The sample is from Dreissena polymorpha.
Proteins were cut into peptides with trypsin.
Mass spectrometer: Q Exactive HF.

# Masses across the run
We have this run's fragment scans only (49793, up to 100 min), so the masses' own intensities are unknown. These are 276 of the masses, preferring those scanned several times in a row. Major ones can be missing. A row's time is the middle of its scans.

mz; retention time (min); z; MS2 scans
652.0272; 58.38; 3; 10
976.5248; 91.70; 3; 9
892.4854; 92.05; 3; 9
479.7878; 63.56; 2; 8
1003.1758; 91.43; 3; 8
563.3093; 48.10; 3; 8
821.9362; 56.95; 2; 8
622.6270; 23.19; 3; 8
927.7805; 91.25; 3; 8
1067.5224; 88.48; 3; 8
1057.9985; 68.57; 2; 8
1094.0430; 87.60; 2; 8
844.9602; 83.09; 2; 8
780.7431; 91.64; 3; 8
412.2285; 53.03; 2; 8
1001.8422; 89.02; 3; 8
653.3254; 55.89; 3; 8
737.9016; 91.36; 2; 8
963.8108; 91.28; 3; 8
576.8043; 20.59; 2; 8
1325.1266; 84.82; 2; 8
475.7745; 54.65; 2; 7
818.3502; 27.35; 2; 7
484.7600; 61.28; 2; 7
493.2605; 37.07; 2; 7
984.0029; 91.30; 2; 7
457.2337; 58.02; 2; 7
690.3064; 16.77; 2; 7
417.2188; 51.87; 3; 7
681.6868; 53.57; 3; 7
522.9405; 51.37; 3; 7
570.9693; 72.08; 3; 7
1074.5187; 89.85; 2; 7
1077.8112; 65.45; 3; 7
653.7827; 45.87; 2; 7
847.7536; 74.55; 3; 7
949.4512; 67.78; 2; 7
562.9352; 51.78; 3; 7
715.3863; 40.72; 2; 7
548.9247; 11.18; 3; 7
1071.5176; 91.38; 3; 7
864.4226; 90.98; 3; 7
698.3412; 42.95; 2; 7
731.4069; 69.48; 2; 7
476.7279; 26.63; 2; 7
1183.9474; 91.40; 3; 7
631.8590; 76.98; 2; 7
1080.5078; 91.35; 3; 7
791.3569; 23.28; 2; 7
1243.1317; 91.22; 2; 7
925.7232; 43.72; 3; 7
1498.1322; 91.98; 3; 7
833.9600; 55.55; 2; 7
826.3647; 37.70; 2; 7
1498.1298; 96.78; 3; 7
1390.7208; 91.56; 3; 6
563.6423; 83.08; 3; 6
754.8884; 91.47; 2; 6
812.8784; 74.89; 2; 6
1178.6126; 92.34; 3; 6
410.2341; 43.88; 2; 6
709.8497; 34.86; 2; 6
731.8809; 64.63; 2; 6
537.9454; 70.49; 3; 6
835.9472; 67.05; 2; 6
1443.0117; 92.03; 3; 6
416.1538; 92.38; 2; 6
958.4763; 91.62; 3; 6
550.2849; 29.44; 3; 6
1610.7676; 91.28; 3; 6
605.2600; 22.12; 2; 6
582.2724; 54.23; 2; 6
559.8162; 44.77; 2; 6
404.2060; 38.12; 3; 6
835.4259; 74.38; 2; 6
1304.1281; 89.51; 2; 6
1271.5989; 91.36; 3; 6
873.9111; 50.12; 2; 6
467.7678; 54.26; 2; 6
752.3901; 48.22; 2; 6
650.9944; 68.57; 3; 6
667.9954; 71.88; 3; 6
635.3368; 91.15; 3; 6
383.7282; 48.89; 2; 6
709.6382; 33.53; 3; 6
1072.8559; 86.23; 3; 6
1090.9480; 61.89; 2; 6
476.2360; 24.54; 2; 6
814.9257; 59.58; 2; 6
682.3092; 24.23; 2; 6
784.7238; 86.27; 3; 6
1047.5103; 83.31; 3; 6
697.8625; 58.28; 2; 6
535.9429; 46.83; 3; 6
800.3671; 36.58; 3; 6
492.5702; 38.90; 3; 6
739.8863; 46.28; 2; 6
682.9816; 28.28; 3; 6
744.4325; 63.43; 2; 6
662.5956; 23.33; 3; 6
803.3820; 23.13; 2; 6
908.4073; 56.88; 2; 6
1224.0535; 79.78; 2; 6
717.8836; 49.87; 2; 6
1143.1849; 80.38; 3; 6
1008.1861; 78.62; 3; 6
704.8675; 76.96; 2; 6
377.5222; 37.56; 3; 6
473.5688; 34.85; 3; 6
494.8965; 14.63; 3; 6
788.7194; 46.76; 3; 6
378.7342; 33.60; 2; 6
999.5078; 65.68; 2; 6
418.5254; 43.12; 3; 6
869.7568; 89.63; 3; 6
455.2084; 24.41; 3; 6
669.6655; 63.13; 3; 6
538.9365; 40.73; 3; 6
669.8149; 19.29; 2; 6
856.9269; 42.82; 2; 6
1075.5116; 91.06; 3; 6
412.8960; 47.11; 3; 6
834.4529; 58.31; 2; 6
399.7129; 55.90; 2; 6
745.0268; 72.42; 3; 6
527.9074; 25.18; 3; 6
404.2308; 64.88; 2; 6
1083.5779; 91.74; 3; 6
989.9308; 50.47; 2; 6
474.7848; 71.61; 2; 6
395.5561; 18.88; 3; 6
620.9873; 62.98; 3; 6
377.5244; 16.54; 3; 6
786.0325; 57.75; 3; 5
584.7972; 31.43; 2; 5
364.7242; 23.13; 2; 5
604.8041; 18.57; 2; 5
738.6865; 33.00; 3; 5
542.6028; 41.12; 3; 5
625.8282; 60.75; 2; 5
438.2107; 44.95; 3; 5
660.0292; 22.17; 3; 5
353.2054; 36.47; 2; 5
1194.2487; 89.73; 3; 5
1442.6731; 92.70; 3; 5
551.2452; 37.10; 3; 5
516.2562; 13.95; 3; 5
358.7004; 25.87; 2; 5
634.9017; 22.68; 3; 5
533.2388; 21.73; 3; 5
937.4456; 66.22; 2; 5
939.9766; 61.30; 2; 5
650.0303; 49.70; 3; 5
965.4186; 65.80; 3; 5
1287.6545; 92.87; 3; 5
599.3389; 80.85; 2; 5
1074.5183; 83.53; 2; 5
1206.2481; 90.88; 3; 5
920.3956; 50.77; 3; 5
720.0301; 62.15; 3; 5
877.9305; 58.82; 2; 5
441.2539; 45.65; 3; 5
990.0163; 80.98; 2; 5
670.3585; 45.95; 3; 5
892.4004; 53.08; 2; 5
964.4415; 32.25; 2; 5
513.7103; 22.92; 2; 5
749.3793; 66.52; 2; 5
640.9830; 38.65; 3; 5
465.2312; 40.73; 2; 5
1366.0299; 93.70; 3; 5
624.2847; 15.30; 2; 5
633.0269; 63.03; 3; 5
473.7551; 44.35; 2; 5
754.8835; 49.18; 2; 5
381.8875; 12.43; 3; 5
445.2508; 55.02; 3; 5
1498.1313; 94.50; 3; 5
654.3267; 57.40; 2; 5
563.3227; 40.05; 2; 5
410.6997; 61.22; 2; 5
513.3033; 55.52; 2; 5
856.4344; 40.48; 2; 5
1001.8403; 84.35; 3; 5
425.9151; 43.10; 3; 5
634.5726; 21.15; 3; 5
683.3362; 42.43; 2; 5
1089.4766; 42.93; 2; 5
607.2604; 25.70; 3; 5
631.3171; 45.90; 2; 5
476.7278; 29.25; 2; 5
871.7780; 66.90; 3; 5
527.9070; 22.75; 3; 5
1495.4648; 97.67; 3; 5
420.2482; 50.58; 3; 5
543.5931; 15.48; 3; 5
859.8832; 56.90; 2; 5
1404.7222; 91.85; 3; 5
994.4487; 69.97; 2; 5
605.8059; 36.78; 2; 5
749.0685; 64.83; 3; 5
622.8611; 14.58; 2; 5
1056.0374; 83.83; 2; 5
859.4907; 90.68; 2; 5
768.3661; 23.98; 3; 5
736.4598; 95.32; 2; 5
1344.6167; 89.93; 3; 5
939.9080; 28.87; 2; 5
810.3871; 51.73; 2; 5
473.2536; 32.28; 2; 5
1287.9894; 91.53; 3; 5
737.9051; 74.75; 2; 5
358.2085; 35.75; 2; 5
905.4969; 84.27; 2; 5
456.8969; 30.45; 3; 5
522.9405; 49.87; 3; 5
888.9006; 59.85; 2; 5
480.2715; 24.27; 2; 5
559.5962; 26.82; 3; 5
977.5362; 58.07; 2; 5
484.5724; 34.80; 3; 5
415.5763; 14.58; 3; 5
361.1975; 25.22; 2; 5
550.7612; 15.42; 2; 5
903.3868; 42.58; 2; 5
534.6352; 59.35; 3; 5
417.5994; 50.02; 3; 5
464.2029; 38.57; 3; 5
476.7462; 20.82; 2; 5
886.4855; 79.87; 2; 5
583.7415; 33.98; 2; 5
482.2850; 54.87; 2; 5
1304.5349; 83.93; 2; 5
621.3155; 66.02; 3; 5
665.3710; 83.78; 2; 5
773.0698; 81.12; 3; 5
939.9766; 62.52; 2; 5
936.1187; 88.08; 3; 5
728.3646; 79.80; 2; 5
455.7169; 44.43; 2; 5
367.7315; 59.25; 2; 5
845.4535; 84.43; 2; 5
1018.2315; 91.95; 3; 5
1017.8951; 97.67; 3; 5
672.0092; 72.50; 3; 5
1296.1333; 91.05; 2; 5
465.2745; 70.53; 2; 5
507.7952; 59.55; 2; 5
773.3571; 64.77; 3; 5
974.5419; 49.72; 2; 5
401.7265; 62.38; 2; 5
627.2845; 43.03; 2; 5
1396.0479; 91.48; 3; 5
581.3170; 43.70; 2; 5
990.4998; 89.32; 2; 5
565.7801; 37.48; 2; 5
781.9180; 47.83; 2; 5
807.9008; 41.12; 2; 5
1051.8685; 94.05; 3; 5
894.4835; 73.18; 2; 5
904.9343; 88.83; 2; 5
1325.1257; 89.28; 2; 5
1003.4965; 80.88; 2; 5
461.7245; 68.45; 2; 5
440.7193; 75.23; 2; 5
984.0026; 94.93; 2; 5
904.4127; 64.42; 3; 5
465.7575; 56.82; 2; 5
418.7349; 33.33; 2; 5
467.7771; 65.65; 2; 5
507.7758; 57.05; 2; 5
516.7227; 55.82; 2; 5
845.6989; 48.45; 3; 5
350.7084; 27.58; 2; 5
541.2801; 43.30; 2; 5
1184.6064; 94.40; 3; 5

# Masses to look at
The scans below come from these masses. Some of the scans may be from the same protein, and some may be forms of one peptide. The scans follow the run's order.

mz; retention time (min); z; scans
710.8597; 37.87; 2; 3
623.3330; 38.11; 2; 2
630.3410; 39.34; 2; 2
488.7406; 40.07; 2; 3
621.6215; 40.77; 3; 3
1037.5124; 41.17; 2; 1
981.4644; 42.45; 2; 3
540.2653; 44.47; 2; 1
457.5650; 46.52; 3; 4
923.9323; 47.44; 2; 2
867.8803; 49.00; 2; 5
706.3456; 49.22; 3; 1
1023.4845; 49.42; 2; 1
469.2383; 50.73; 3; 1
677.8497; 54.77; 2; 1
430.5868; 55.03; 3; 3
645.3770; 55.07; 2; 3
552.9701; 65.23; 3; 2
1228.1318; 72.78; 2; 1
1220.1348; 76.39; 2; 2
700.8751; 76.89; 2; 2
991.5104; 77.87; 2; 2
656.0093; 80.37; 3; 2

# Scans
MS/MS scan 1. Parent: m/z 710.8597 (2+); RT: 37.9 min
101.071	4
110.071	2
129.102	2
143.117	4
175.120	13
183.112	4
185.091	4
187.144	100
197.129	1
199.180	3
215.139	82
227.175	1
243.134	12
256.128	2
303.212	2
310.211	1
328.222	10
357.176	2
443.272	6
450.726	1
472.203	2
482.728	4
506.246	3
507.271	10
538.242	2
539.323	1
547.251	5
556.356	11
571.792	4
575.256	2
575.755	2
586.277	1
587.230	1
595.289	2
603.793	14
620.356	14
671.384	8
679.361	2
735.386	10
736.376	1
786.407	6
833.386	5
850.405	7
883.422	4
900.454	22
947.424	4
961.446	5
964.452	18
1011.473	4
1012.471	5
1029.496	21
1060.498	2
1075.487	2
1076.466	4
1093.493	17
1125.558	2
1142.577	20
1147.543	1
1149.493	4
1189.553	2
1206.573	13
Likeliest peptide: TLLENDDLGM[Oxidation]KR
Assignment confidence: near certain
Fragment matches:
y1+ 175.120
a2+ 187.144
b2-H2O+ 197.129
LL-CO internal 199.180
b2+ 215.139
LL internal 227.175
LE internal 243.134
y2+ 303.212
b3-H2O+ 310.211
b3+ 328.222
LEN internal 357.176
y4-CH4SO+ 443.272
LEND internal 472.203
y8++ 482.728
y4+ 507.271
y9-H2O++ 538.242
y9++ 547.251
y5-CH4SO+ 556.356
y10-CH4SO++ 571.792
y10++ 603.793
y5+ 620.356
y6-CH4SO+ 671.384
y6+ 735.386
y7-CH4SO+ 786.407
y7-NH3+ 833.386
y7+ 850.405
y8-CH4SO+ 900.454
y8-NH3+ 947.424
y8+ 964.452
y9-CH4SO+ 1029.496
y9-H2O+ 1075.487
y9-NH3+ 1076.466
y9+ 1093.493
y10-CH4SO+ 1142.577
y10-NH3+ 1189.553
y10+ 1206.573

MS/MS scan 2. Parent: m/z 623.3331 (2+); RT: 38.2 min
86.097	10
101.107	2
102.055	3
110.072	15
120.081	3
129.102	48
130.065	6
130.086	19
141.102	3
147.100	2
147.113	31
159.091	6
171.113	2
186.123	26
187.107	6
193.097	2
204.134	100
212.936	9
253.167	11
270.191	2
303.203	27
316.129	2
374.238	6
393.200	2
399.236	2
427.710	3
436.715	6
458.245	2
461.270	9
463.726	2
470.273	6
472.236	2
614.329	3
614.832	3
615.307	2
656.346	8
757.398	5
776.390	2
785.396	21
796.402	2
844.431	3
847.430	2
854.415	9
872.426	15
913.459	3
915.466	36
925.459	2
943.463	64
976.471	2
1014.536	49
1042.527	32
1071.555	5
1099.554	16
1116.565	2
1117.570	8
Likeliest peptide: IREAWESAVGK
Assignment confidence: near certain
Fragment matches:
L/I immonium 86.097
K immonium 101.107
E immonium 102.055
y1-H2O+ 129.102
y1-NH3+ 130.086
y1+ 147.113
W immonium 159.091
AV internal 171.113
y2-H2O+ 186.123
y2-NH3+ 187.107
y2+ 204.134
b2-NH3+ 253.167
b2+ 270.191
y3+ 303.203
WE internal 316.129
y4+ 374.238
b6++ 393.200
b3+ 399.236
b7-H2O++ 427.710
b7++ 436.715
y5+ 461.270
b8-NH3++ 463.726
b4+ 470.273
b8++ 472.236
prec-H2O++ 614.329
prec-H2O++ isotope 614.832
b5+ 656.346
a6+ 757.398
y7+ 776.390
b6+ 785.396
a7+ 844.431
y8+ 847.430
b7-H2O+ 854.415
b7+ 872.426
a8+ 915.466
b8-H2O+ 925.459
b8+ 943.463
y9+ 976.471
a9+ 1014.536
b9+ 1042.527
a10+ 1071.555
b10+ 1099.554

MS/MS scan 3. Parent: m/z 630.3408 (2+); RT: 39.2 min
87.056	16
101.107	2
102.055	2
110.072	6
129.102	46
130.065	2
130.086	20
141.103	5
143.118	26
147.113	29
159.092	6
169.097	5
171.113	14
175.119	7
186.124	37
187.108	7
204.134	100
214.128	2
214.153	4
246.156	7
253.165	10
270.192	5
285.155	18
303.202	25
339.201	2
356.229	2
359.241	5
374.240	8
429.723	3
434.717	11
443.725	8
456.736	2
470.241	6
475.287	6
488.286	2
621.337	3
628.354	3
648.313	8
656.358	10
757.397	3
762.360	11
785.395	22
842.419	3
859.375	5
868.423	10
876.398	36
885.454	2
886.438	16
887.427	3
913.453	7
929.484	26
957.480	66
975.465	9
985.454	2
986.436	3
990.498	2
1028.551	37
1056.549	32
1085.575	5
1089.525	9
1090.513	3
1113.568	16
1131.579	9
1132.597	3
Likeliest peptide: none found

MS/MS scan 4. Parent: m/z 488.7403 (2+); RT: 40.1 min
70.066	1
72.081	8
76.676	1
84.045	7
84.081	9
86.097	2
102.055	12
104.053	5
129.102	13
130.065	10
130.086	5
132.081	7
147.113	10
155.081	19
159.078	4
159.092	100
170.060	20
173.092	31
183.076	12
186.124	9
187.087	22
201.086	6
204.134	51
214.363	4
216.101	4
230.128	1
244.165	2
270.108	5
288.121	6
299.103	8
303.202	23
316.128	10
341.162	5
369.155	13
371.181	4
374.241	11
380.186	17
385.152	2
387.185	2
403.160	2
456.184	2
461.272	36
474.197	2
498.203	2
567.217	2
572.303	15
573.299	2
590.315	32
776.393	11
Against scan 2, this peptide measures about 269.19 Da lighter. The peaks in common include that scan's y1+, y2+, y3+, y4+, y5+ and y7+. Shifted by that mass: scan 2's b4+ to 201.086 (b2+ here).
Likeliest peptide: EAWESAVGK
Assignment confidence: near certain
Fragment matches:
V immonium 72.081
E-H2O immonium 84.045
K-NH3 immonium 84.081
a1+ 102.055
y1-H2O+ 129.102
y1-NH3+ 130.086
y1+ 147.113
W immonium 159.092
a2+ 173.092
b2-H2O+ 183.076
y2-H2O+ 186.124
b2+ 201.086
y2+ 204.134
ESA-H2O internal 270.108
ESA internal 288.121
y3+ 303.202
WE internal 316.128
b3-H2O+ 369.155
y4+ 374.241
y7-NH3++ 380.186
WES-H2O internal 385.152
ESAV internal 387.185
WES internal 403.160
y5+ 461.272
AWES internal 474.197
b4-H2O+ 498.203
y6-H2O+ 572.303
y6+ 590.315
y7+ 776.393

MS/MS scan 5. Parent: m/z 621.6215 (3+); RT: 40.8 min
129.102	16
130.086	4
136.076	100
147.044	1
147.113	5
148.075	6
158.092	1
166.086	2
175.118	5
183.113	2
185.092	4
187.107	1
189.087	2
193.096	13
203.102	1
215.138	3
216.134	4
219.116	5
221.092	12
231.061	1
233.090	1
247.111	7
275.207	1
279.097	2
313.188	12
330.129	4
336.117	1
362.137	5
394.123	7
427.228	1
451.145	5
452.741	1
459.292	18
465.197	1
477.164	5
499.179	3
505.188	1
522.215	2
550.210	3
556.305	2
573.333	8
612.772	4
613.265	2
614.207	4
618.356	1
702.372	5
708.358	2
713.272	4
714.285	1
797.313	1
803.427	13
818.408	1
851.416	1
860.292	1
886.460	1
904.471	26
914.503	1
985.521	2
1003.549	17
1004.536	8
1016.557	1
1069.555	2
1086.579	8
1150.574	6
Likeliest peptide: YGYDDVM[Oxidation]VTTENPSKK
Assignment confidence: near certain
Fragment matches:
y1-H2O+ 129.102
y1-NH3+ 130.086
Y immonium 136.076
y1+ 147.113
PS internal 185.092
a2+ 193.096
TT internal 203.102
SK internal 216.134
VM[Oxidation]-CO internal 219.116
b2+ 221.092
DD internal 231.061
VM[Oxidation] internal 247.111
y2+ 275.207
YD internal 279.097
PSK internal 313.188
DDV internal 330.129
GYD internal 336.117
DVM[Oxidation] internal 362.137
YDD internal 394.123
NPSK internal 427.228
GYDD internal 451.145
y8++ 452.741
y4+ 459.292
DDVM[Oxidation] internal 477.164
b4+ 499.179
y5-NH3+ 556.305
y5+ 573.333
b5+ 614.207
y6+ 702.372
b6+ 713.272
y7+ 803.427
y8-H2O+ 886.460
y8+ 904.471
y9-H2O+ 985.521
y9+ 1003.549
y10-CH4SO+ 1086.579
y10+ 1150.574

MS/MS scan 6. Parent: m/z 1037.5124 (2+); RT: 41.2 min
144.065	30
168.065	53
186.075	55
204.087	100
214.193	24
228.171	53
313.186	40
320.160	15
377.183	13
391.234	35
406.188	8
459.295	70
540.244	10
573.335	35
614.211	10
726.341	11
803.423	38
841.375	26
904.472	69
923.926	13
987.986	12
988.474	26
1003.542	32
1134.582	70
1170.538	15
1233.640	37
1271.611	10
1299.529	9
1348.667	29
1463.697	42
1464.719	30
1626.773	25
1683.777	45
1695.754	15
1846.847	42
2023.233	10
Compared with scan 5, this peptide measures about 211.17 Da heavier. Shared peaks include scan 5's y4+, y5+, y7+, y8+ and y9+.
Likeliest peptide: VKYGYDDVMVTTENPSKK
Assignment confidence: near certain
Fragment matches:
b2+ 228.171
PSK internal 313.186
b3+ 391.234
y4+ 459.295
y5+ 573.335
b6+ 726.341
y7+ 803.423
b7+ 841.375
y8+ 904.472
y16++ 923.926
y17++ 987.986
y9+ 1003.542
y10+ 1134.582
b10+ 1170.538
y11+ 1233.640
b11+ 1271.611
y12+ 1348.667
y13+ 1463.697
y14+ 1626.773
y15+ 1683.777
b15-NH3+ 1695.754
y16+ 1846.847

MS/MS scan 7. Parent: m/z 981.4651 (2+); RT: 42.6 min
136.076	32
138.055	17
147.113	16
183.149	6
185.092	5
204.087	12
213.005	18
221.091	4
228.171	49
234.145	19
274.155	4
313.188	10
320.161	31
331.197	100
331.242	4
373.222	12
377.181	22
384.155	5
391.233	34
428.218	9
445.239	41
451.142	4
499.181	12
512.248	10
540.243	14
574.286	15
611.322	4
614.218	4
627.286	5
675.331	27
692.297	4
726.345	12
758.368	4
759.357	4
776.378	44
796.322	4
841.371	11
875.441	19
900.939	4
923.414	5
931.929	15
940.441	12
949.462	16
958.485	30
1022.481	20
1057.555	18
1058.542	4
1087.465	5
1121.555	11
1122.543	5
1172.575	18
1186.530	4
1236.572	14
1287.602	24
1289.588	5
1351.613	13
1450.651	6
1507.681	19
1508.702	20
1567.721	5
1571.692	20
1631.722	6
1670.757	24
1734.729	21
Against scan 6, this peptide measures about 112.09 Da lighter. The peaks in common include that scan's b2+, b3+, b6+ and b7+. Moved by the same mass: that scan's y10+ to 1022.481 (y9+ here), y11+ to 1121.555 (y10+ here), y12+ to 1236.572 (y11+ here), y13+ to 1351.613 (y12+ here), y15+ to 1571.692 (y14+ here).
Likeliest peptide: VKYGYDDVM[Oxidation]VTTENPSK
Assignment confidence: near certain
Fragment matches:
Y immonium 136.076
y1+ 147.113
PS internal 185.092
YG internal 221.091
b2+ 228.171
y2+ 234.145
y3-H2O+ 313.188
y3+ 331.197
b3-H2O+ 373.222
YGY internal 384.155
b3+ 391.233
y4-NH3+ 428.218
y4+ 445.239
GYDD internal 451.142
YGYD internal 499.181
KYGY internal 512.248
y5+ 574.286
b5+ 611.322
y6+ 675.331
b6+ 726.345
y7-H2O+ 758.368
y7+ 776.378
b7+ 841.371
y8+ 875.441
b8-NH3+ 923.414
y16++ 931.929
b8+ 940.441
prec-CH4SO++ 949.462
y9-CH4SO+ 958.485
y9+ 1022.481
y10-CH4SO+ 1057.555
b9+ 1087.465
y10+ 1121.555
b10-CH4SO+ 1122.543
y11-CH4SO+ 1172.575
b10+ 1186.530
y11+ 1236.572
b11+ 1287.602
y12+ 1351.613
y14-CH4SO+ 1507.681
b14-CH4SO+ 1567.721
y14+ 1571.692
b14+ 1631.722
y15-CH4SO+ 1670.757
y15+ 1734.729

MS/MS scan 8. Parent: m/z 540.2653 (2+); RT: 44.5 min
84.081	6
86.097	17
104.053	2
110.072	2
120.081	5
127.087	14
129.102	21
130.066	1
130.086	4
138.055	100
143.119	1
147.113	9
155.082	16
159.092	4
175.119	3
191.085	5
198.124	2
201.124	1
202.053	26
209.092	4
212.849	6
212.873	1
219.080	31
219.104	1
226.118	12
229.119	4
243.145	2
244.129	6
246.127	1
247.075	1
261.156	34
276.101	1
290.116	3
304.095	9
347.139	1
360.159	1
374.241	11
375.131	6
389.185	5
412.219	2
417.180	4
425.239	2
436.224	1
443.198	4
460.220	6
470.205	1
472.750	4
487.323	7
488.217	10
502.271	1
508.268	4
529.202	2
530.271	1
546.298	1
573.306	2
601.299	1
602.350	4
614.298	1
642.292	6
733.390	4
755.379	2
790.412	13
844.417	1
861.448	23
Likeliest peptide: AM[Oxidation]AGMDLINK
Assignment confidence: near certain
Fragment matches:
K-NH3 immonium 84.081
L/I immonium 86.097
M immonium 104.053
y1-H2O+ 129.102
y1-NH3+ 130.086
y1+ 147.113
b2-CH4SO+ 155.082
a2+ 191.085
b2+ 219.080
b3-CH4SO+ 226.118
y2-H2O+ 243.145
y2-NH3+ 244.129
y2+ 261.156
M[Oxidation]AG internal 276.101
b3+ 290.116
GMD internal 304.095
b4+ 347.139
MDL internal 360.159
y3+ 374.241
AGMD internal 375.131
GMDL internal 417.180
y4+ 487.323
prec-CH4SO++ 508.268
y5+ 602.350
b7-CH4SO+ 642.292
y6+ 733.390
b8-CH4SO+ 755.379
y7+ 790.412
y8-NH3+ 844.417
y8+ 861.448

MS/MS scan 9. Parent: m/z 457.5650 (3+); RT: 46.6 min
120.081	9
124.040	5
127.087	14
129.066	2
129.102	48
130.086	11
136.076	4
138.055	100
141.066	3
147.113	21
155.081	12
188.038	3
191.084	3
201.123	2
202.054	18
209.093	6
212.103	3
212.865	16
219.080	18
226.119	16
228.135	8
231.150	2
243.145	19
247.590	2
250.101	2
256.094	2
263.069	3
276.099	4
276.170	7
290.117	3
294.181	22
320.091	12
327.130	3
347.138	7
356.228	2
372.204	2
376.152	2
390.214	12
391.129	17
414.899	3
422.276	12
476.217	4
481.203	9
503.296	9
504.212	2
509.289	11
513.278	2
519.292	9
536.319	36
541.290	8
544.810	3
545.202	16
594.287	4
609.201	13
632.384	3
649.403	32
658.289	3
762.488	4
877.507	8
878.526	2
Against scan 8, the neutral mass is about 291.16 Da heavier. The peaks in common include that scan's b2+, b3+, b4+ and y1+.
Likeliest peptide: AM[Oxidation]AGM[Oxidation]DLINKFK
Assignment confidence: near certain
Fragment matches:
F immonium 120.081
y1-H2O+ 129.102
y1-NH3+ 130.086
y1+ 147.113
b2-CH4SO+ 155.081
a2+ 191.084
b2+ 219.080
b3-CH4SO+ 226.119
M[Oxidation]AG internal 276.099
y2-H2O+ 276.170
b3+ 290.117
y2+ 294.181
GM[Oxidation]D internal 320.091
b4+ 347.138
INK internal 356.228
M[Oxidation]DL internal 376.152
NKF internal 390.214
AGM[Oxidation]D internal 391.129
y3+ 422.276
INKF internal 503.296
y9-CH4SO++ 509.289
y4-NH3+ 519.292
y4+ 536.319
y9++ 541.290
b6-CH4SO+ 545.202
b6+ 609.201
y5+ 649.403
b7-CH4SO+ 658.289
y6+ 762.488
y7+ 877.507

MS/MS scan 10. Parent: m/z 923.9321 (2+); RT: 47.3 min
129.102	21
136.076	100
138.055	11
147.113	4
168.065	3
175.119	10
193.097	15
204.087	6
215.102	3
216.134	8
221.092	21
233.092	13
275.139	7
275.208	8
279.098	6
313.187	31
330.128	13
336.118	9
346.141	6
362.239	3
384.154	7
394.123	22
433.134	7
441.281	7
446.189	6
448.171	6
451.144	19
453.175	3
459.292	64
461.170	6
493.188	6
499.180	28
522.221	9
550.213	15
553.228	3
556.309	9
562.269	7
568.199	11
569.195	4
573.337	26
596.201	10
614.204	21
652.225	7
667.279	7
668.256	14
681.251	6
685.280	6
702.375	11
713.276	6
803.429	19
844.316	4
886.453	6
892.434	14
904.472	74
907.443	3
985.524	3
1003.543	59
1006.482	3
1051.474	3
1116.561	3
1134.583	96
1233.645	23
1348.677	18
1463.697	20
Relative to scan 5, the neutral mass is about 15.99 Da lighter. Shared peaks include that scan's y1+, y2+, y4+, y5+, y6+, y7+, y8+ and y9+. Moved by the same mass: scan 5's y10+ to 1134.583.
Likeliest peptide: YGYDDVMVTTENPSKK
Assignment confidence: near certain
Fragment matches:
y1-H2O+ 129.102
Y immonium 136.076
y1+ 147.113
a2+ 193.097
DV internal 215.102
SK internal 216.134
b2+ 221.092
y2+ 275.208
YD internal 279.098
PSK internal 313.187
DDV internal 330.128
GYD internal 336.118
DVM internal 346.141
y3+ 362.239
b3+ 384.154
YDD internal 394.123
y4-H2O+ 441.281
TTEN internal 446.189
GYDD internal 451.144
y4+ 459.292
DDVM internal 461.170
b4+ 499.180
y5-NH3+ 556.309
y5+ 573.337
b5-H2O+ 596.201
b5+ 614.204
a6+ 685.280
y6+ 702.375
b6+ 713.276
y7+ 803.429
b7+ 844.316
y8-H2O+ 886.453
y8+ 904.472
y9-H2O+ 985.524
y9+ 1003.543
y10-H2O+ 1116.561
y10+ 1134.583
y11+ 1233.645
y12+ 1348.677
y13+ 1463.697

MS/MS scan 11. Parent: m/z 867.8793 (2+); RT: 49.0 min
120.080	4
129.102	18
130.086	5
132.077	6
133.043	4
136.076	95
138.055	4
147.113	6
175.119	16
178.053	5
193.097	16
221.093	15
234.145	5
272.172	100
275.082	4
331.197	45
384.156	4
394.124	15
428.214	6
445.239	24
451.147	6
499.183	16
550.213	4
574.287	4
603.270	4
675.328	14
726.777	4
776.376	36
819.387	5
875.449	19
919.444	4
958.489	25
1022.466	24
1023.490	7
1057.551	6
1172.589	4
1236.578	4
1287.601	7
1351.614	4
Relative to scan 5, this peptide measures about 128.10 Da lighter. The peaks in common include scan 5's b2+, b4+ and y1+. Shifted by that mass: scan 5's y4+ to 331.197 (y3+ here), y5+ to 445.239 (y4+ here), y6+ to 574.287 (y5+ here), y7+ to 675.328 (y6+ here), y8+ to 776.376 (y7+ here).
Likeliest peptide: YGYDDVM[Oxidation]VTTENPSK
Assignment confidence: near certain
Fragment matches:
y1-H2O+ 129.102
y1-NH3+ 130.086
Y immonium 136.076
y1+ 147.113
a2+ 193.097
b2+ 221.093
y2+ 234.145
y3+ 331.197
b3+ 384.156
YDD internal 394.124
y4-NH3+ 428.214
y4+ 445.239
GYDD internal 451.147
b4+ 499.183
y5+ 574.287
y6+ 675.328
y7+ 776.376
y8+ 875.449
y9-CH4SO+ 958.489
y10-CH4SO+ 1057.551
y11-CH4SO+ 1172.589
y11+ 1236.578
y12-CH4SO+ 1287.601
y12+ 1351.614

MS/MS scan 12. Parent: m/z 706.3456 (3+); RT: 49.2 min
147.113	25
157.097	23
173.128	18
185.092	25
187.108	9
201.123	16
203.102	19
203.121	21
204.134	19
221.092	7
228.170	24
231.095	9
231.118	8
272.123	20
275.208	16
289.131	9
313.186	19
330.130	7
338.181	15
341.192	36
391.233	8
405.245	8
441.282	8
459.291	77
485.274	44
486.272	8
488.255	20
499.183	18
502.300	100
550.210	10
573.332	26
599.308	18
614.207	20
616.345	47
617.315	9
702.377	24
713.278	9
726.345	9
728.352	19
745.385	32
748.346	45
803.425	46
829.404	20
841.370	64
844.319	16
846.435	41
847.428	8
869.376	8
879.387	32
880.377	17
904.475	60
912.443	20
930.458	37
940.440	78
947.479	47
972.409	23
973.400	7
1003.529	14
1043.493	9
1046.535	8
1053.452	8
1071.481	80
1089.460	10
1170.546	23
Against scan 6, this peptide measures about 43.00 Da heavier. Shared peaks include that scan's b2+, b3+, b6+, b7+ and b10+. Shifted by that mass: scan 6's y4+ to 502.300, y5+ to 616.345, y7+ to 846.435, y8+ to 947.479, y9+ to 1046.535.
Likeliest peptide: VKYGYDDVMVTTENPSK[Carbamyl]K
Assignment confidence: very likely
Fragment matches:
y1+ 147.113
PS-CO internal 157.097
VT-CO internal 173.128
PS internal 185.092
VT internal 201.123
TT internal 203.102
VM-CO internal 203.121
YG internal 221.092
b2+ 228.170
TE internal 231.095
VM internal 231.118
DDV internal 330.130
b3+ 391.233
y3+ 405.245
y4-NH3+ 485.274
YGYD internal 499.183
y4+ 502.300
y5-NH3+ 599.308
y5+ 616.345
b6+ 726.345
y6-NH3+ 728.352
y6+ 745.385
y7-NH3+ 829.404
b7+ 841.370
y7+ 846.435
a8+ 912.443
y8-NH3+ 930.458
b8+ 940.440
y8+ 947.479
a9+ 1043.493
y9+ 1046.535
b9+ 1071.481
b10+ 1170.546

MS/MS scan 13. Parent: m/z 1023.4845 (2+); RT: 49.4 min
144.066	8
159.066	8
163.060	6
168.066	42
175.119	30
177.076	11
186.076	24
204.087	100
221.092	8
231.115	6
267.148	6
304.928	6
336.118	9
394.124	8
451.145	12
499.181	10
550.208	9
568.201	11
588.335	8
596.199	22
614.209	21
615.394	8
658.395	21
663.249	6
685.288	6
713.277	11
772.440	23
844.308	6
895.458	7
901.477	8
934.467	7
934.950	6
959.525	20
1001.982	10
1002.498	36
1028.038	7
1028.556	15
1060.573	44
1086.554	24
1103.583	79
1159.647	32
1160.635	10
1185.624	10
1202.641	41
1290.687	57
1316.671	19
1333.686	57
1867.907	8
Likeliest peptide: YGYDDVMVTTENPSK[Carbamyl]KR
Assignment confidence: toss-up
Close rivals: YGYDDVMVTTENPSKK[Carbamyl]R (toss-up)
The peaks do not settle the modification site.
Fragment matches, assuming the first:
y1+ 175.119
b2+ 221.092
VM internal 231.115
GYD internal 336.118
YDD internal 394.124
GYDD internal 451.145
b4+ 499.181
b5-H2O+ 596.199
b5+ 614.209
y5+ 658.395
b6+ 713.277
y6+ 772.440
b7+ 844.308
y7+ 901.477
y9-NH3+ 1086.554
y9+ 1103.583
y10-NH3+ 1185.624
y10+ 1202.641
y11-NH3+ 1316.671
y11+ 1333.686

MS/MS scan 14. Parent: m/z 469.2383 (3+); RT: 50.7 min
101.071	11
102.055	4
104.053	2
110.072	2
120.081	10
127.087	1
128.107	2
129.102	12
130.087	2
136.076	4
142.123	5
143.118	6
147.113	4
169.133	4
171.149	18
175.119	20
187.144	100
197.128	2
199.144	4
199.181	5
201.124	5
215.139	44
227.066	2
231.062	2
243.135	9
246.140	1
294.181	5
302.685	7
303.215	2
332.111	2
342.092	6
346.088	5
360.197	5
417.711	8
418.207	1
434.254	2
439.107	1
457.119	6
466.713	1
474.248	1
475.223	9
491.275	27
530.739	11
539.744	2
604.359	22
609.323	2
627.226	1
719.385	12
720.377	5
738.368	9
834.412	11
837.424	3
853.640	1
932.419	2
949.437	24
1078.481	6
Likeliest peptide: TLLEN[Deamidated]DDLGMKR
Assignment confidence: toss-up
Fragment matches:
E immonium 102.055
M immonium 104.053
y1+ 175.119
a2+ 187.144
b2-H2O+ 197.128
b2+ 215.139
N[Deamidated]D internal 231.062
LE internal 243.135
y4++ 246.140
y5++ 302.685
y2+ 303.215
N[Deamidated]DD internal 346.088
y6++ 360.197
y7++ 417.711
y3+ 434.254
y8-NH3++ 466.713
y4-NH3+ 474.248
y8++ 475.223
y4+ 491.275
y9-H2O++ 530.739
y9++ 539.744
y5+ 604.359
y6+ 719.385
y7+ 834.412
y8-NH3+ 932.419
y8+ 949.437
y9+ 1078.481

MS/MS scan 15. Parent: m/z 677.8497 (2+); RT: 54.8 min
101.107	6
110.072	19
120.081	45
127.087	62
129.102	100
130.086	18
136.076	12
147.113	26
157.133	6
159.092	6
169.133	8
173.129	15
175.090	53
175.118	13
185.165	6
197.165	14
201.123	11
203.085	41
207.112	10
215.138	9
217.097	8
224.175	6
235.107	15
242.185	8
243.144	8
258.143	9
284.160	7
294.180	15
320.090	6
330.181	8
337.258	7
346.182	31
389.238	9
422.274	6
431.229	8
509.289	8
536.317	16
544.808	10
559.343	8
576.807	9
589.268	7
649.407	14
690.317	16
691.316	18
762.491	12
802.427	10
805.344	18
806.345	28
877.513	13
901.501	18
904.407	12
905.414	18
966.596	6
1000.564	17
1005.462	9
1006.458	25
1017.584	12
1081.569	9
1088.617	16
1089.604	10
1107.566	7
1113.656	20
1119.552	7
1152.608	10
Relative to scan 9, the neutral mass is about 15.99 Da lighter. The peaks in common include scan 9's y1+, y2+, y3+, y4+, y5+, y6+ and y7+. Moved by the same mass: that scan's b2+ to 203.085.
Likeliest peptide: AMAGM[Oxidation]DLINKFK
Assignment confidence: near certain
Fragment matches:
K immonium 101.107
F immonium 120.081
y1-H2O+ 129.102
y1-NH3+ 130.086
y1+ 147.113
a2+ 175.090
b2+ 203.085
y2+ 294.180
GM[Oxidation]D internal 320.090
y3+ 422.274
y4+ 536.317
y10-CH4SO++ 544.808
y10++ 576.807
y5+ 649.407
y6+ 762.491
y7+ 877.513
y9+ 1081.569
y10+ 1152.608

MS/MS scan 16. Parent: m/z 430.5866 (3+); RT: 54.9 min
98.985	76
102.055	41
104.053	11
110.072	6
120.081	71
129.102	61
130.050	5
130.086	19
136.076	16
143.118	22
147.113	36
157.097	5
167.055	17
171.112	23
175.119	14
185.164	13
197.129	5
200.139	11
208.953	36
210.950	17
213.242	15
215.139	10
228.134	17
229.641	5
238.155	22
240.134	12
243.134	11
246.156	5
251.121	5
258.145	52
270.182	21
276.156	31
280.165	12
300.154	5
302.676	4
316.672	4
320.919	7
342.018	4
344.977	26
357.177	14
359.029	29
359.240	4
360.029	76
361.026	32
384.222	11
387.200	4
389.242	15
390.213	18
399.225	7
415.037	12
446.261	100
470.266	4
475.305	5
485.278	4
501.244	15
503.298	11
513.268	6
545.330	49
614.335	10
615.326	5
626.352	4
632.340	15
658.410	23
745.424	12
Likeliest peptide: FKNIELVGLEK
Assignment confidence: near certain
Fragment matches:
E immonium 102.055
F immonium 120.081
y1-H2O+ 129.102
y1-NH3+ 130.086
y1+ 147.113
y2-H2O+ 258.145
LVG internal 270.182
y2+ 276.156
GLE internal 300.154
b5++ 316.672
NIE internal 357.177
y3+ 389.242
b3+ 390.213
ELVG internal 399.225
y4+ 446.261
a4+ 475.305
b4+ 503.298
y5+ 545.330
b5-H2O+ 614.335
b5+ 632.340
y6+ 658.410
b6+ 745.424

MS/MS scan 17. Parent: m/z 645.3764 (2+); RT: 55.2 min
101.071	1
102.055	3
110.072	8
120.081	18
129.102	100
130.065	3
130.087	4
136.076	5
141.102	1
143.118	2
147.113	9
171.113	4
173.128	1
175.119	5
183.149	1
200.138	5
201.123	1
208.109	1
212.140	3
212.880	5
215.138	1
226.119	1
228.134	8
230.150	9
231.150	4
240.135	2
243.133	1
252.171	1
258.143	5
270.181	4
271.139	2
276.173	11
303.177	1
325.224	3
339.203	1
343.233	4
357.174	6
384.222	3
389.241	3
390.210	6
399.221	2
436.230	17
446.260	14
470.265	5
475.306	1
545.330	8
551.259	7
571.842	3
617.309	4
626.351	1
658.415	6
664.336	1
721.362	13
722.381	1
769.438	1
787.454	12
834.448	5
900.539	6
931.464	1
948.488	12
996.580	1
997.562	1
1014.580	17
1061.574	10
The same neutral mass as scan 16, in a different charge state and at about the same time. The peaks in common include scan 16's b3+, y1+, y3+, y4+, y5+ and y6+.
Likeliest peptide: FKNIELVGLEK
Assignment confidence: near certain
Fragment matches:
E immonium 102.055
F immonium 120.081
y1-H2O+ 129.102
y1-NH3+ 130.087
y1+ 147.113
y2-H2O+ 258.143
LVG internal 270.181
b2+ 276.173
NIE internal 357.174
y3+ 389.241
b3+ 390.210
ELVG internal 399.221
y4+ 446.260
y5+ 545.330
y10++ 571.842
y6+ 658.415
y7-H2O+ 769.438
y7+ 787.454
y8+ 900.539
b9-H2O+ 996.580
b9-NH3+ 997.562

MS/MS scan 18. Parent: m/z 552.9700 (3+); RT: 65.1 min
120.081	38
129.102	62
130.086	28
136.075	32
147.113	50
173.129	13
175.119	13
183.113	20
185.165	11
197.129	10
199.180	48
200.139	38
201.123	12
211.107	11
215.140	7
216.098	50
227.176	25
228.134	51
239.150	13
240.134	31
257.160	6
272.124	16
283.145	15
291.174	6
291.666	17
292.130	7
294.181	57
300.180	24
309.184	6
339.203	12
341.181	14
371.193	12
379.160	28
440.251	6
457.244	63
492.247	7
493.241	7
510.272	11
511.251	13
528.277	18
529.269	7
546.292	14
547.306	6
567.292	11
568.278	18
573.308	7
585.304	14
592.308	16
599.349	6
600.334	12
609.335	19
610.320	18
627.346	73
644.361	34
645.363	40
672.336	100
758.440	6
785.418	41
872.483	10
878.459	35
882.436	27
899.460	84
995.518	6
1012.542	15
Likeliest peptide: QKTSTVINLSQYFK
Assignment confidence: near certain
Fragment matches:
b2-H2O++ 120.081
y1-H2O+ 129.102
y1-NH3+ 130.086
Y immonium 136.075
y1+ 147.113
TV-CO internal 173.129
TV-H2O internal 183.113
IN-CO internal 200.139
TV internal 201.123
SQ internal 216.098
IN internal 228.134
b2-H2O+ 239.150
b2-NH3+ 240.134
b2+ 257.160
QY internal 292.130
y2+ 294.181
b3-NH3+ 341.181
SQY internal 379.160
y3+ 457.244
LSQY internal 492.247
b5-H2O+ 528.277
b5+ 546.292
y9-H2O++ 547.306
y4-H2O+ 567.292
y4-NH3+ 568.278
y4+ 585.304
b6-H2O+ 627.346
b6+ 645.363
y5+ 672.336
b7+ 758.440
y6+ 785.418
b8+ 872.483
y7-NH3+ 882.436
y7+ 899.460
y8-NH3+ 995.518
y8+ 1012.542

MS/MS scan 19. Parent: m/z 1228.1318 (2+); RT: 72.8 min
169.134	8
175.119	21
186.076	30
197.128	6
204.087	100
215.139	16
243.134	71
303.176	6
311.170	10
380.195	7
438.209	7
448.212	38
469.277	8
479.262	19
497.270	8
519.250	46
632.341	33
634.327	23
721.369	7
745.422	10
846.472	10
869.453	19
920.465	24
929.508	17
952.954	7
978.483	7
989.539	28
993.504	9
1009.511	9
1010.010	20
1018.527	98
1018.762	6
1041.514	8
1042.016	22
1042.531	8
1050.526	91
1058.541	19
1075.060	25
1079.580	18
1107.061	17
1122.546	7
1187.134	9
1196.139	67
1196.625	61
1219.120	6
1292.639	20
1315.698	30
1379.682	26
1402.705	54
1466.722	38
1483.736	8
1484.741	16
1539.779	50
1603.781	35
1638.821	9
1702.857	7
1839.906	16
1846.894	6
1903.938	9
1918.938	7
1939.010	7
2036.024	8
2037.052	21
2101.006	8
Likeliest peptide: LEIPVGGSVHSSGIEM[Oxidation]TLLAGSER
Assignment confidence: near certain
Fragment matches:
PV-CO internal 169.134
y1+ 175.119
PV internal 197.128
a2+ 215.139
b2+ 243.134
PVGG internal 311.170
y4+ 448.212
PVGGSV internal 497.270
y5+ 519.250
y6+ 632.341
y7+ 745.422
y8+ 846.472
y9-CH4SO+ 929.508
b10+ 989.539
y9+ 993.504
y21-CH4SO++ 1018.527
y21-H2O++ 1041.514
y21-NH3++ 1042.016
y21++ 1050.526
y10-CH4SO+ 1058.541
y22-CH4SO++ 1075.060
y22++ 1107.061
y10+ 1122.546
prec-H2O++ 1219.120
y12+ 1292.639
b14-H2O+ 1315.698
y13+ 1379.682
y14+ 1466.722
y15-CH4SO+ 1539.779
y15+ 1603.781
y16+ 1702.857
y18+ 1846.894
y19+ 1903.938

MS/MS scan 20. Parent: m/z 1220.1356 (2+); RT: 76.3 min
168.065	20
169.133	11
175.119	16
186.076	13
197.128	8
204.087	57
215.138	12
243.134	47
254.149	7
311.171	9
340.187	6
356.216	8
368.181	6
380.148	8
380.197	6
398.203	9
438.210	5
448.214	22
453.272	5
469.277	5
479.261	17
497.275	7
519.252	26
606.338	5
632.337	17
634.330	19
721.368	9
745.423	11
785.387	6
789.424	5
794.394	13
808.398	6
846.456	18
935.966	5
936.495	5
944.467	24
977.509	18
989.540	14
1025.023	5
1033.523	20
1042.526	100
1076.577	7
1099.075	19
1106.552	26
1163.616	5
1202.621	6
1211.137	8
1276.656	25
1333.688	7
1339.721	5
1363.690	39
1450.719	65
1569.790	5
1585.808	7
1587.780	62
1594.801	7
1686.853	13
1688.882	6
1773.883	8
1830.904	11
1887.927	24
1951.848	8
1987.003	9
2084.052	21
Relative to scan 19, the neutral mass is about 15.99 Da lighter. Recurring here: scan 19's b2+, b10+, y1+, y4+, y5+, y6+ and y7+. Shifted by that mass: that scan's y9+ to 977.509, y10+ to 1106.552, y12+ to 1276.656, y13+ to 1363.690, y14+ to 1450.719.
Likeliest peptide: LEIPVGGSVHSSGIEMTLLAGSER
Assignment confidence: near certain
Fragment matches:
PV-CO internal 169.133
y1+ 175.119
PV internal 197.128
a2+ 215.138
b2+ 243.134
PVG internal 254.149
PVGG internal 311.171
EIP internal 340.187
b3+ 356.216
PVGGS internal 398.203
y4+ 448.214
b4+ 453.272
PVGGSV internal 497.275
y5+ 519.252
y6+ 632.337
y7+ 745.423
y15-H2O++ 785.387
y15++ 794.394
y19++ 944.467
y9+ 977.509
b10+ 989.540
y21-H2O++ 1033.523
y21++ 1042.526
b11+ 1076.577
y22++ 1099.075
y10+ 1106.552
b12+ 1163.616
b13-H2O+ 1202.621
prec-H2O++ 1211.137
y12+ 1276.656
y13+ 1363.690
y14+ 1450.719
y15+ 1587.780
y16+ 1686.853
y17+ 1773.883
y18+ 1830.904
y19+ 1887.927
y20+ 1987.003
y21+ 2084.052

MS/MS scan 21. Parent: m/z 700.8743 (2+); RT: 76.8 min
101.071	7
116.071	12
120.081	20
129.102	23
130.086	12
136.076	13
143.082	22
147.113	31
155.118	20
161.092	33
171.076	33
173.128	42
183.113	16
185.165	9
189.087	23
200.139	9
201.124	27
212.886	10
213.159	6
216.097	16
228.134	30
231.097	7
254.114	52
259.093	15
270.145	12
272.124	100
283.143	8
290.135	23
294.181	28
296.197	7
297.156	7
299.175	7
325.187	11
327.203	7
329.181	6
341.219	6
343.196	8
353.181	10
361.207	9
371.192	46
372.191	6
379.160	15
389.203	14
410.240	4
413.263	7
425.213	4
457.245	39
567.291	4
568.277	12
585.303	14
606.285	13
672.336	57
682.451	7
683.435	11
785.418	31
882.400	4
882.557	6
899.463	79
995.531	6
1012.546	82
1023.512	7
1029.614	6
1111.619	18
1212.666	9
Against scan 18, the neutral mass is about 256.15 Da lighter. Shared peaks include that scan's y1+, y2+, y3+, y4+, y5+, y6+, y7+ and y8+. Moved by the same mass: that scan's b5+ to 290.135 (b3+ here), b6+ to 389.203 (b4+ here).
Likeliest peptide: TSTVINLSQYFK
Assignment confidence: near certain
Fragment matches:
Q immonium 101.071
F immonium 120.081
y1-H2O+ 129.102
y1-NH3+ 130.086
Y immonium 136.076
y1+ 147.113
a2+ 161.092
b2-H2O+ 171.076
TV-CO internal 173.128
TV-H2O internal 183.113
VI-CO internal 185.165
b2+ 189.087
IN-CO internal 200.139
TV internal 201.124
VI internal 213.159
SQ internal 216.097
IN internal 228.134
b3-H2O+ 272.124
b3+ 290.135
y2+ 294.181
VIN internal 327.203
LSQ internal 329.181
INL internal 341.219
a4+ 361.207
b4-H2O+ 371.192
SQY internal 379.160
b4+ 389.203
y3+ 457.245
y4-H2O+ 567.291
y4-NH3+ 568.277
y4+ 585.303
y5+ 672.336
y6+ 785.418
y7+ 899.463
y8+ 1012.546
y9+ 1111.619
y10+ 1212.666

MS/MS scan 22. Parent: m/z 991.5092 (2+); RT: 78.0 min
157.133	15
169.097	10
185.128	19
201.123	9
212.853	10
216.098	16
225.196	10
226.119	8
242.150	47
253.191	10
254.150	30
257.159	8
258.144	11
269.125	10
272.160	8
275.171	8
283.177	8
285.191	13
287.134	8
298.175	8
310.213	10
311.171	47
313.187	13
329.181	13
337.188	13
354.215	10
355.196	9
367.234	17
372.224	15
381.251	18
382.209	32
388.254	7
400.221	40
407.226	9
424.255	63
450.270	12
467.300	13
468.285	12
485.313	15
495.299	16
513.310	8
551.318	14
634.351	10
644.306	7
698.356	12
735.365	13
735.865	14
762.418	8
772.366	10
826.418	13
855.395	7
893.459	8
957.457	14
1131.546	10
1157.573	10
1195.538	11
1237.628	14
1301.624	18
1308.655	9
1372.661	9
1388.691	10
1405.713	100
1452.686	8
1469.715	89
Likeliest peptide: ALGASLPAGSSLMQM[Oxidation]YLQK
Assignment confidence: near certain
Fragment matches:
a2+ 157.133
b2+ 185.128
GAS internal 216.098
PAG internal 226.119
b3+ 242.150
ASL-H2O internal 254.150
y2-H2O+ 257.159
y2-NH3+ 258.144
ASL internal 272.160
y2+ 275.171
a4+ 285.191
SLP internal 298.175
b4+ 313.187
LGAS internal 329.181
a5+ 372.224
b5-H2O+ 382.209
y3+ 388.254
b5+ 400.221
b6-H2O+ 495.299
b6+ 513.310
y4+ 551.318
y5+ 698.356
y13++ 735.365
y13++ isotope 735.865
y6-CH4SO+ 762.418
y6+ 826.418
y7-CH4SO+ 893.459
y7+ 957.457
y9+ 1157.573
y11-CH4SO+ 1237.628
y11+ 1301.624
y12-CH4SO+ 1308.655
y12+ 1372.661
y13-CH4SO+ 1405.713
y13-NH3+ 1452.686
y13+ 1469.715

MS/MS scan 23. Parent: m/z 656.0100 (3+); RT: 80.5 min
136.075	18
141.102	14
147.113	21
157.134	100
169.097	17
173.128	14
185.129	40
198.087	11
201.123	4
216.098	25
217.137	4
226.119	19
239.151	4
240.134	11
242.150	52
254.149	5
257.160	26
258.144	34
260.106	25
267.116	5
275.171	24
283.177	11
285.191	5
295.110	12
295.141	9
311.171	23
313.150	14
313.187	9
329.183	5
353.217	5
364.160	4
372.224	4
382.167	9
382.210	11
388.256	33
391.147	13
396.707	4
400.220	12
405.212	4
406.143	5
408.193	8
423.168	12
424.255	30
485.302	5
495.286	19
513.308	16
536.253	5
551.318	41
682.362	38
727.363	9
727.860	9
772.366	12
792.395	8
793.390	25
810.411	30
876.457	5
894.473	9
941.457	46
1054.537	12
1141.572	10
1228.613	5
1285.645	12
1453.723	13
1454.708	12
Relative to scan 22, this peptide measures about 16.00 Da lighter. Shared peaks include that scan's b2+, b3+, b4+, b5+, b6+, y2+, y3+ and y4+. Shifted by that mass: scan 22's y5+ to 682.362, y6+ to 810.411, y7+ to 941.457, y9+ to 1141.572, y11+ to 1285.645.
Likeliest peptide: ALGASLPAGSSLMQMYLQK
Assignment confidence: near certain
Fragment matches:
Y immonium 136.075
PA-CO internal 141.102
y1+ 147.113
a2+ 157.134
PA internal 169.097
SL-CO internal 173.128
b2+ 185.129
GAS-H2O internal 198.087
SL internal 201.123
GAS internal 216.098
PAG internal 226.119
b3+ 242.150
y2-H2O+ 257.160
y2-NH3+ 258.144
MQ internal 260.106
MY-CO internal 267.116
y2+ 275.171
a4+ 285.191
MY internal 295.110
PAGS internal 313.150
b4+ 313.187
LGAS internal 329.183
a5+ 372.224
b5-H2O+ 382.210
y3+ 388.256
MQM internal 391.147
b5+ 400.220
YLQ internal 405.212
MYL internal 408.193
QMY internal 423.168
b6-H2O+ 495.286
b6+ 513.308
QMYL internal 536.253
y4+ 551.318
y5+ 682.362
y13++ 727.363
y13++ isotope 727.860
y6-NH3+ 793.390
y6+ 810.411
b11-H2O+ 894.473
y7+ 941.457
y8+ 1054.537
y9+ 1141.572
y10+ 1228.613
y11+ 1285.645
y13+ 1453.723

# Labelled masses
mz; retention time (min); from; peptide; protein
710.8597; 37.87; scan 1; TLLENDDLGM[Oxidation]KR; Vitellogenin domain-containing protein (A0A9D4BFA6)
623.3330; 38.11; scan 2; IREAWESAVGK; Vitellogenin domain-containing protein (A0A9D4BFA6)
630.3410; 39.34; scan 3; unknown; -
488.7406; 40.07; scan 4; EAWESAVGK; Vitellogenin domain-containing protein (A0A9D4BFA6)
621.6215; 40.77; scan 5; YGYDDVM[Oxidation]VTTENPSKK; Vitellogenin domain-containing protein (A0A9D4BFA6)
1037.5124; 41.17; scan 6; VKYGYDDVMVTTENPSKK; Vitellogenin domain-containing protein (A0A9D4BFA6)
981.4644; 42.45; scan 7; VKYGYDDVM[Oxidation]VTTENPSK; Vitellogenin domain-containing protein (A0A9D4BFA6)
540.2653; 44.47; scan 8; AM[Oxidation]AGMDLINK; Vitellogenin domain-containing protein (A0A9D4BFA6)
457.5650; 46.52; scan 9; AM[Oxidation]AGM[Oxidation]DLINKFK; Vitellogenin domain-containing protein (A0A9D4BFA6)
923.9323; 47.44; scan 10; YGYDDVMVTTENPSKK; Vitellogenin domain-containing protein (A0A9D4BFA6)
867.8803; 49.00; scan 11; YGYDDVM[Oxidation]VTTENPSK; Vitellogenin domain-containing protein (A0A9D4BFA6)
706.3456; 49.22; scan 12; VKYGYDDVMVTTENPSK[Carbamyl]K; Vitellogenin domain-containing protein (A0A9D4BFA6)
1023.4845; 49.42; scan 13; YGYDDVMVTTENPSK[Carbamyl]KR (site uncertain); Vitellogenin domain-containing protein (A0A9D4BFA6)
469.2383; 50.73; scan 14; TLLEN[Deamidated]DDLGMKR (only a guess); Vitellogenin domain-containing protein (A0A9D4BFA6), if the peptide is right
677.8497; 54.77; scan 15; AMAGM[Oxidation]DLINKFK; Vitellogenin domain-containing protein (A0A9D4BFA6)
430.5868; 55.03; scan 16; FKNIELVGLEK; Vitellogenin domain-containing protein (A0A9D4BFA6)
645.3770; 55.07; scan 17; FKNIELVGLEK; Vitellogenin domain-containing protein (A0A9D4BFA6)
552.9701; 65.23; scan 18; QKTSTVINLSQYFK; Vitellogenin domain-containing protein (A0A9D4BFA6)
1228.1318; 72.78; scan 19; LEIPVGGSVHSSGIEM[Oxidation]TLLAGSER; Vitellogenin domain-containing protein (A0A9D4BFA6)
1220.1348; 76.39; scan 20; LEIPVGGSVHSSGIEMTLLAGSER; Vitellogenin domain-containing protein (A0A9D4BFA6)
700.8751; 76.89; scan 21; TSTVINLSQYFK; Vitellogenin domain-containing protein (A0A9D4BFA6)
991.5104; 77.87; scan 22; ALGASLPAGSSLMQM[Oxidation]YLQK; Vitellogenin domain-containing protein (A0A9D4BFA6)
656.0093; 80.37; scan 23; ALGASLPAGSSLMQMYLQK; Vitellogenin domain-containing protein (A0A9D4BFA6)

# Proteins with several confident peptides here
- Scans 1, 2, 4, 5, 6, 7, 8, 9, 10, 11, 12, 13, 15, 16, 17, 18, 19, 20, 21, 22 and 23: 15 peptides of Vitellogenin domain-containing protein (DPMN_192633, A0A9D4BFA6). These scans cover residues 640-662, 676-689, 834-873, 932-955 and 961-979 of its 1555 residues. Scan 14 may belong here too.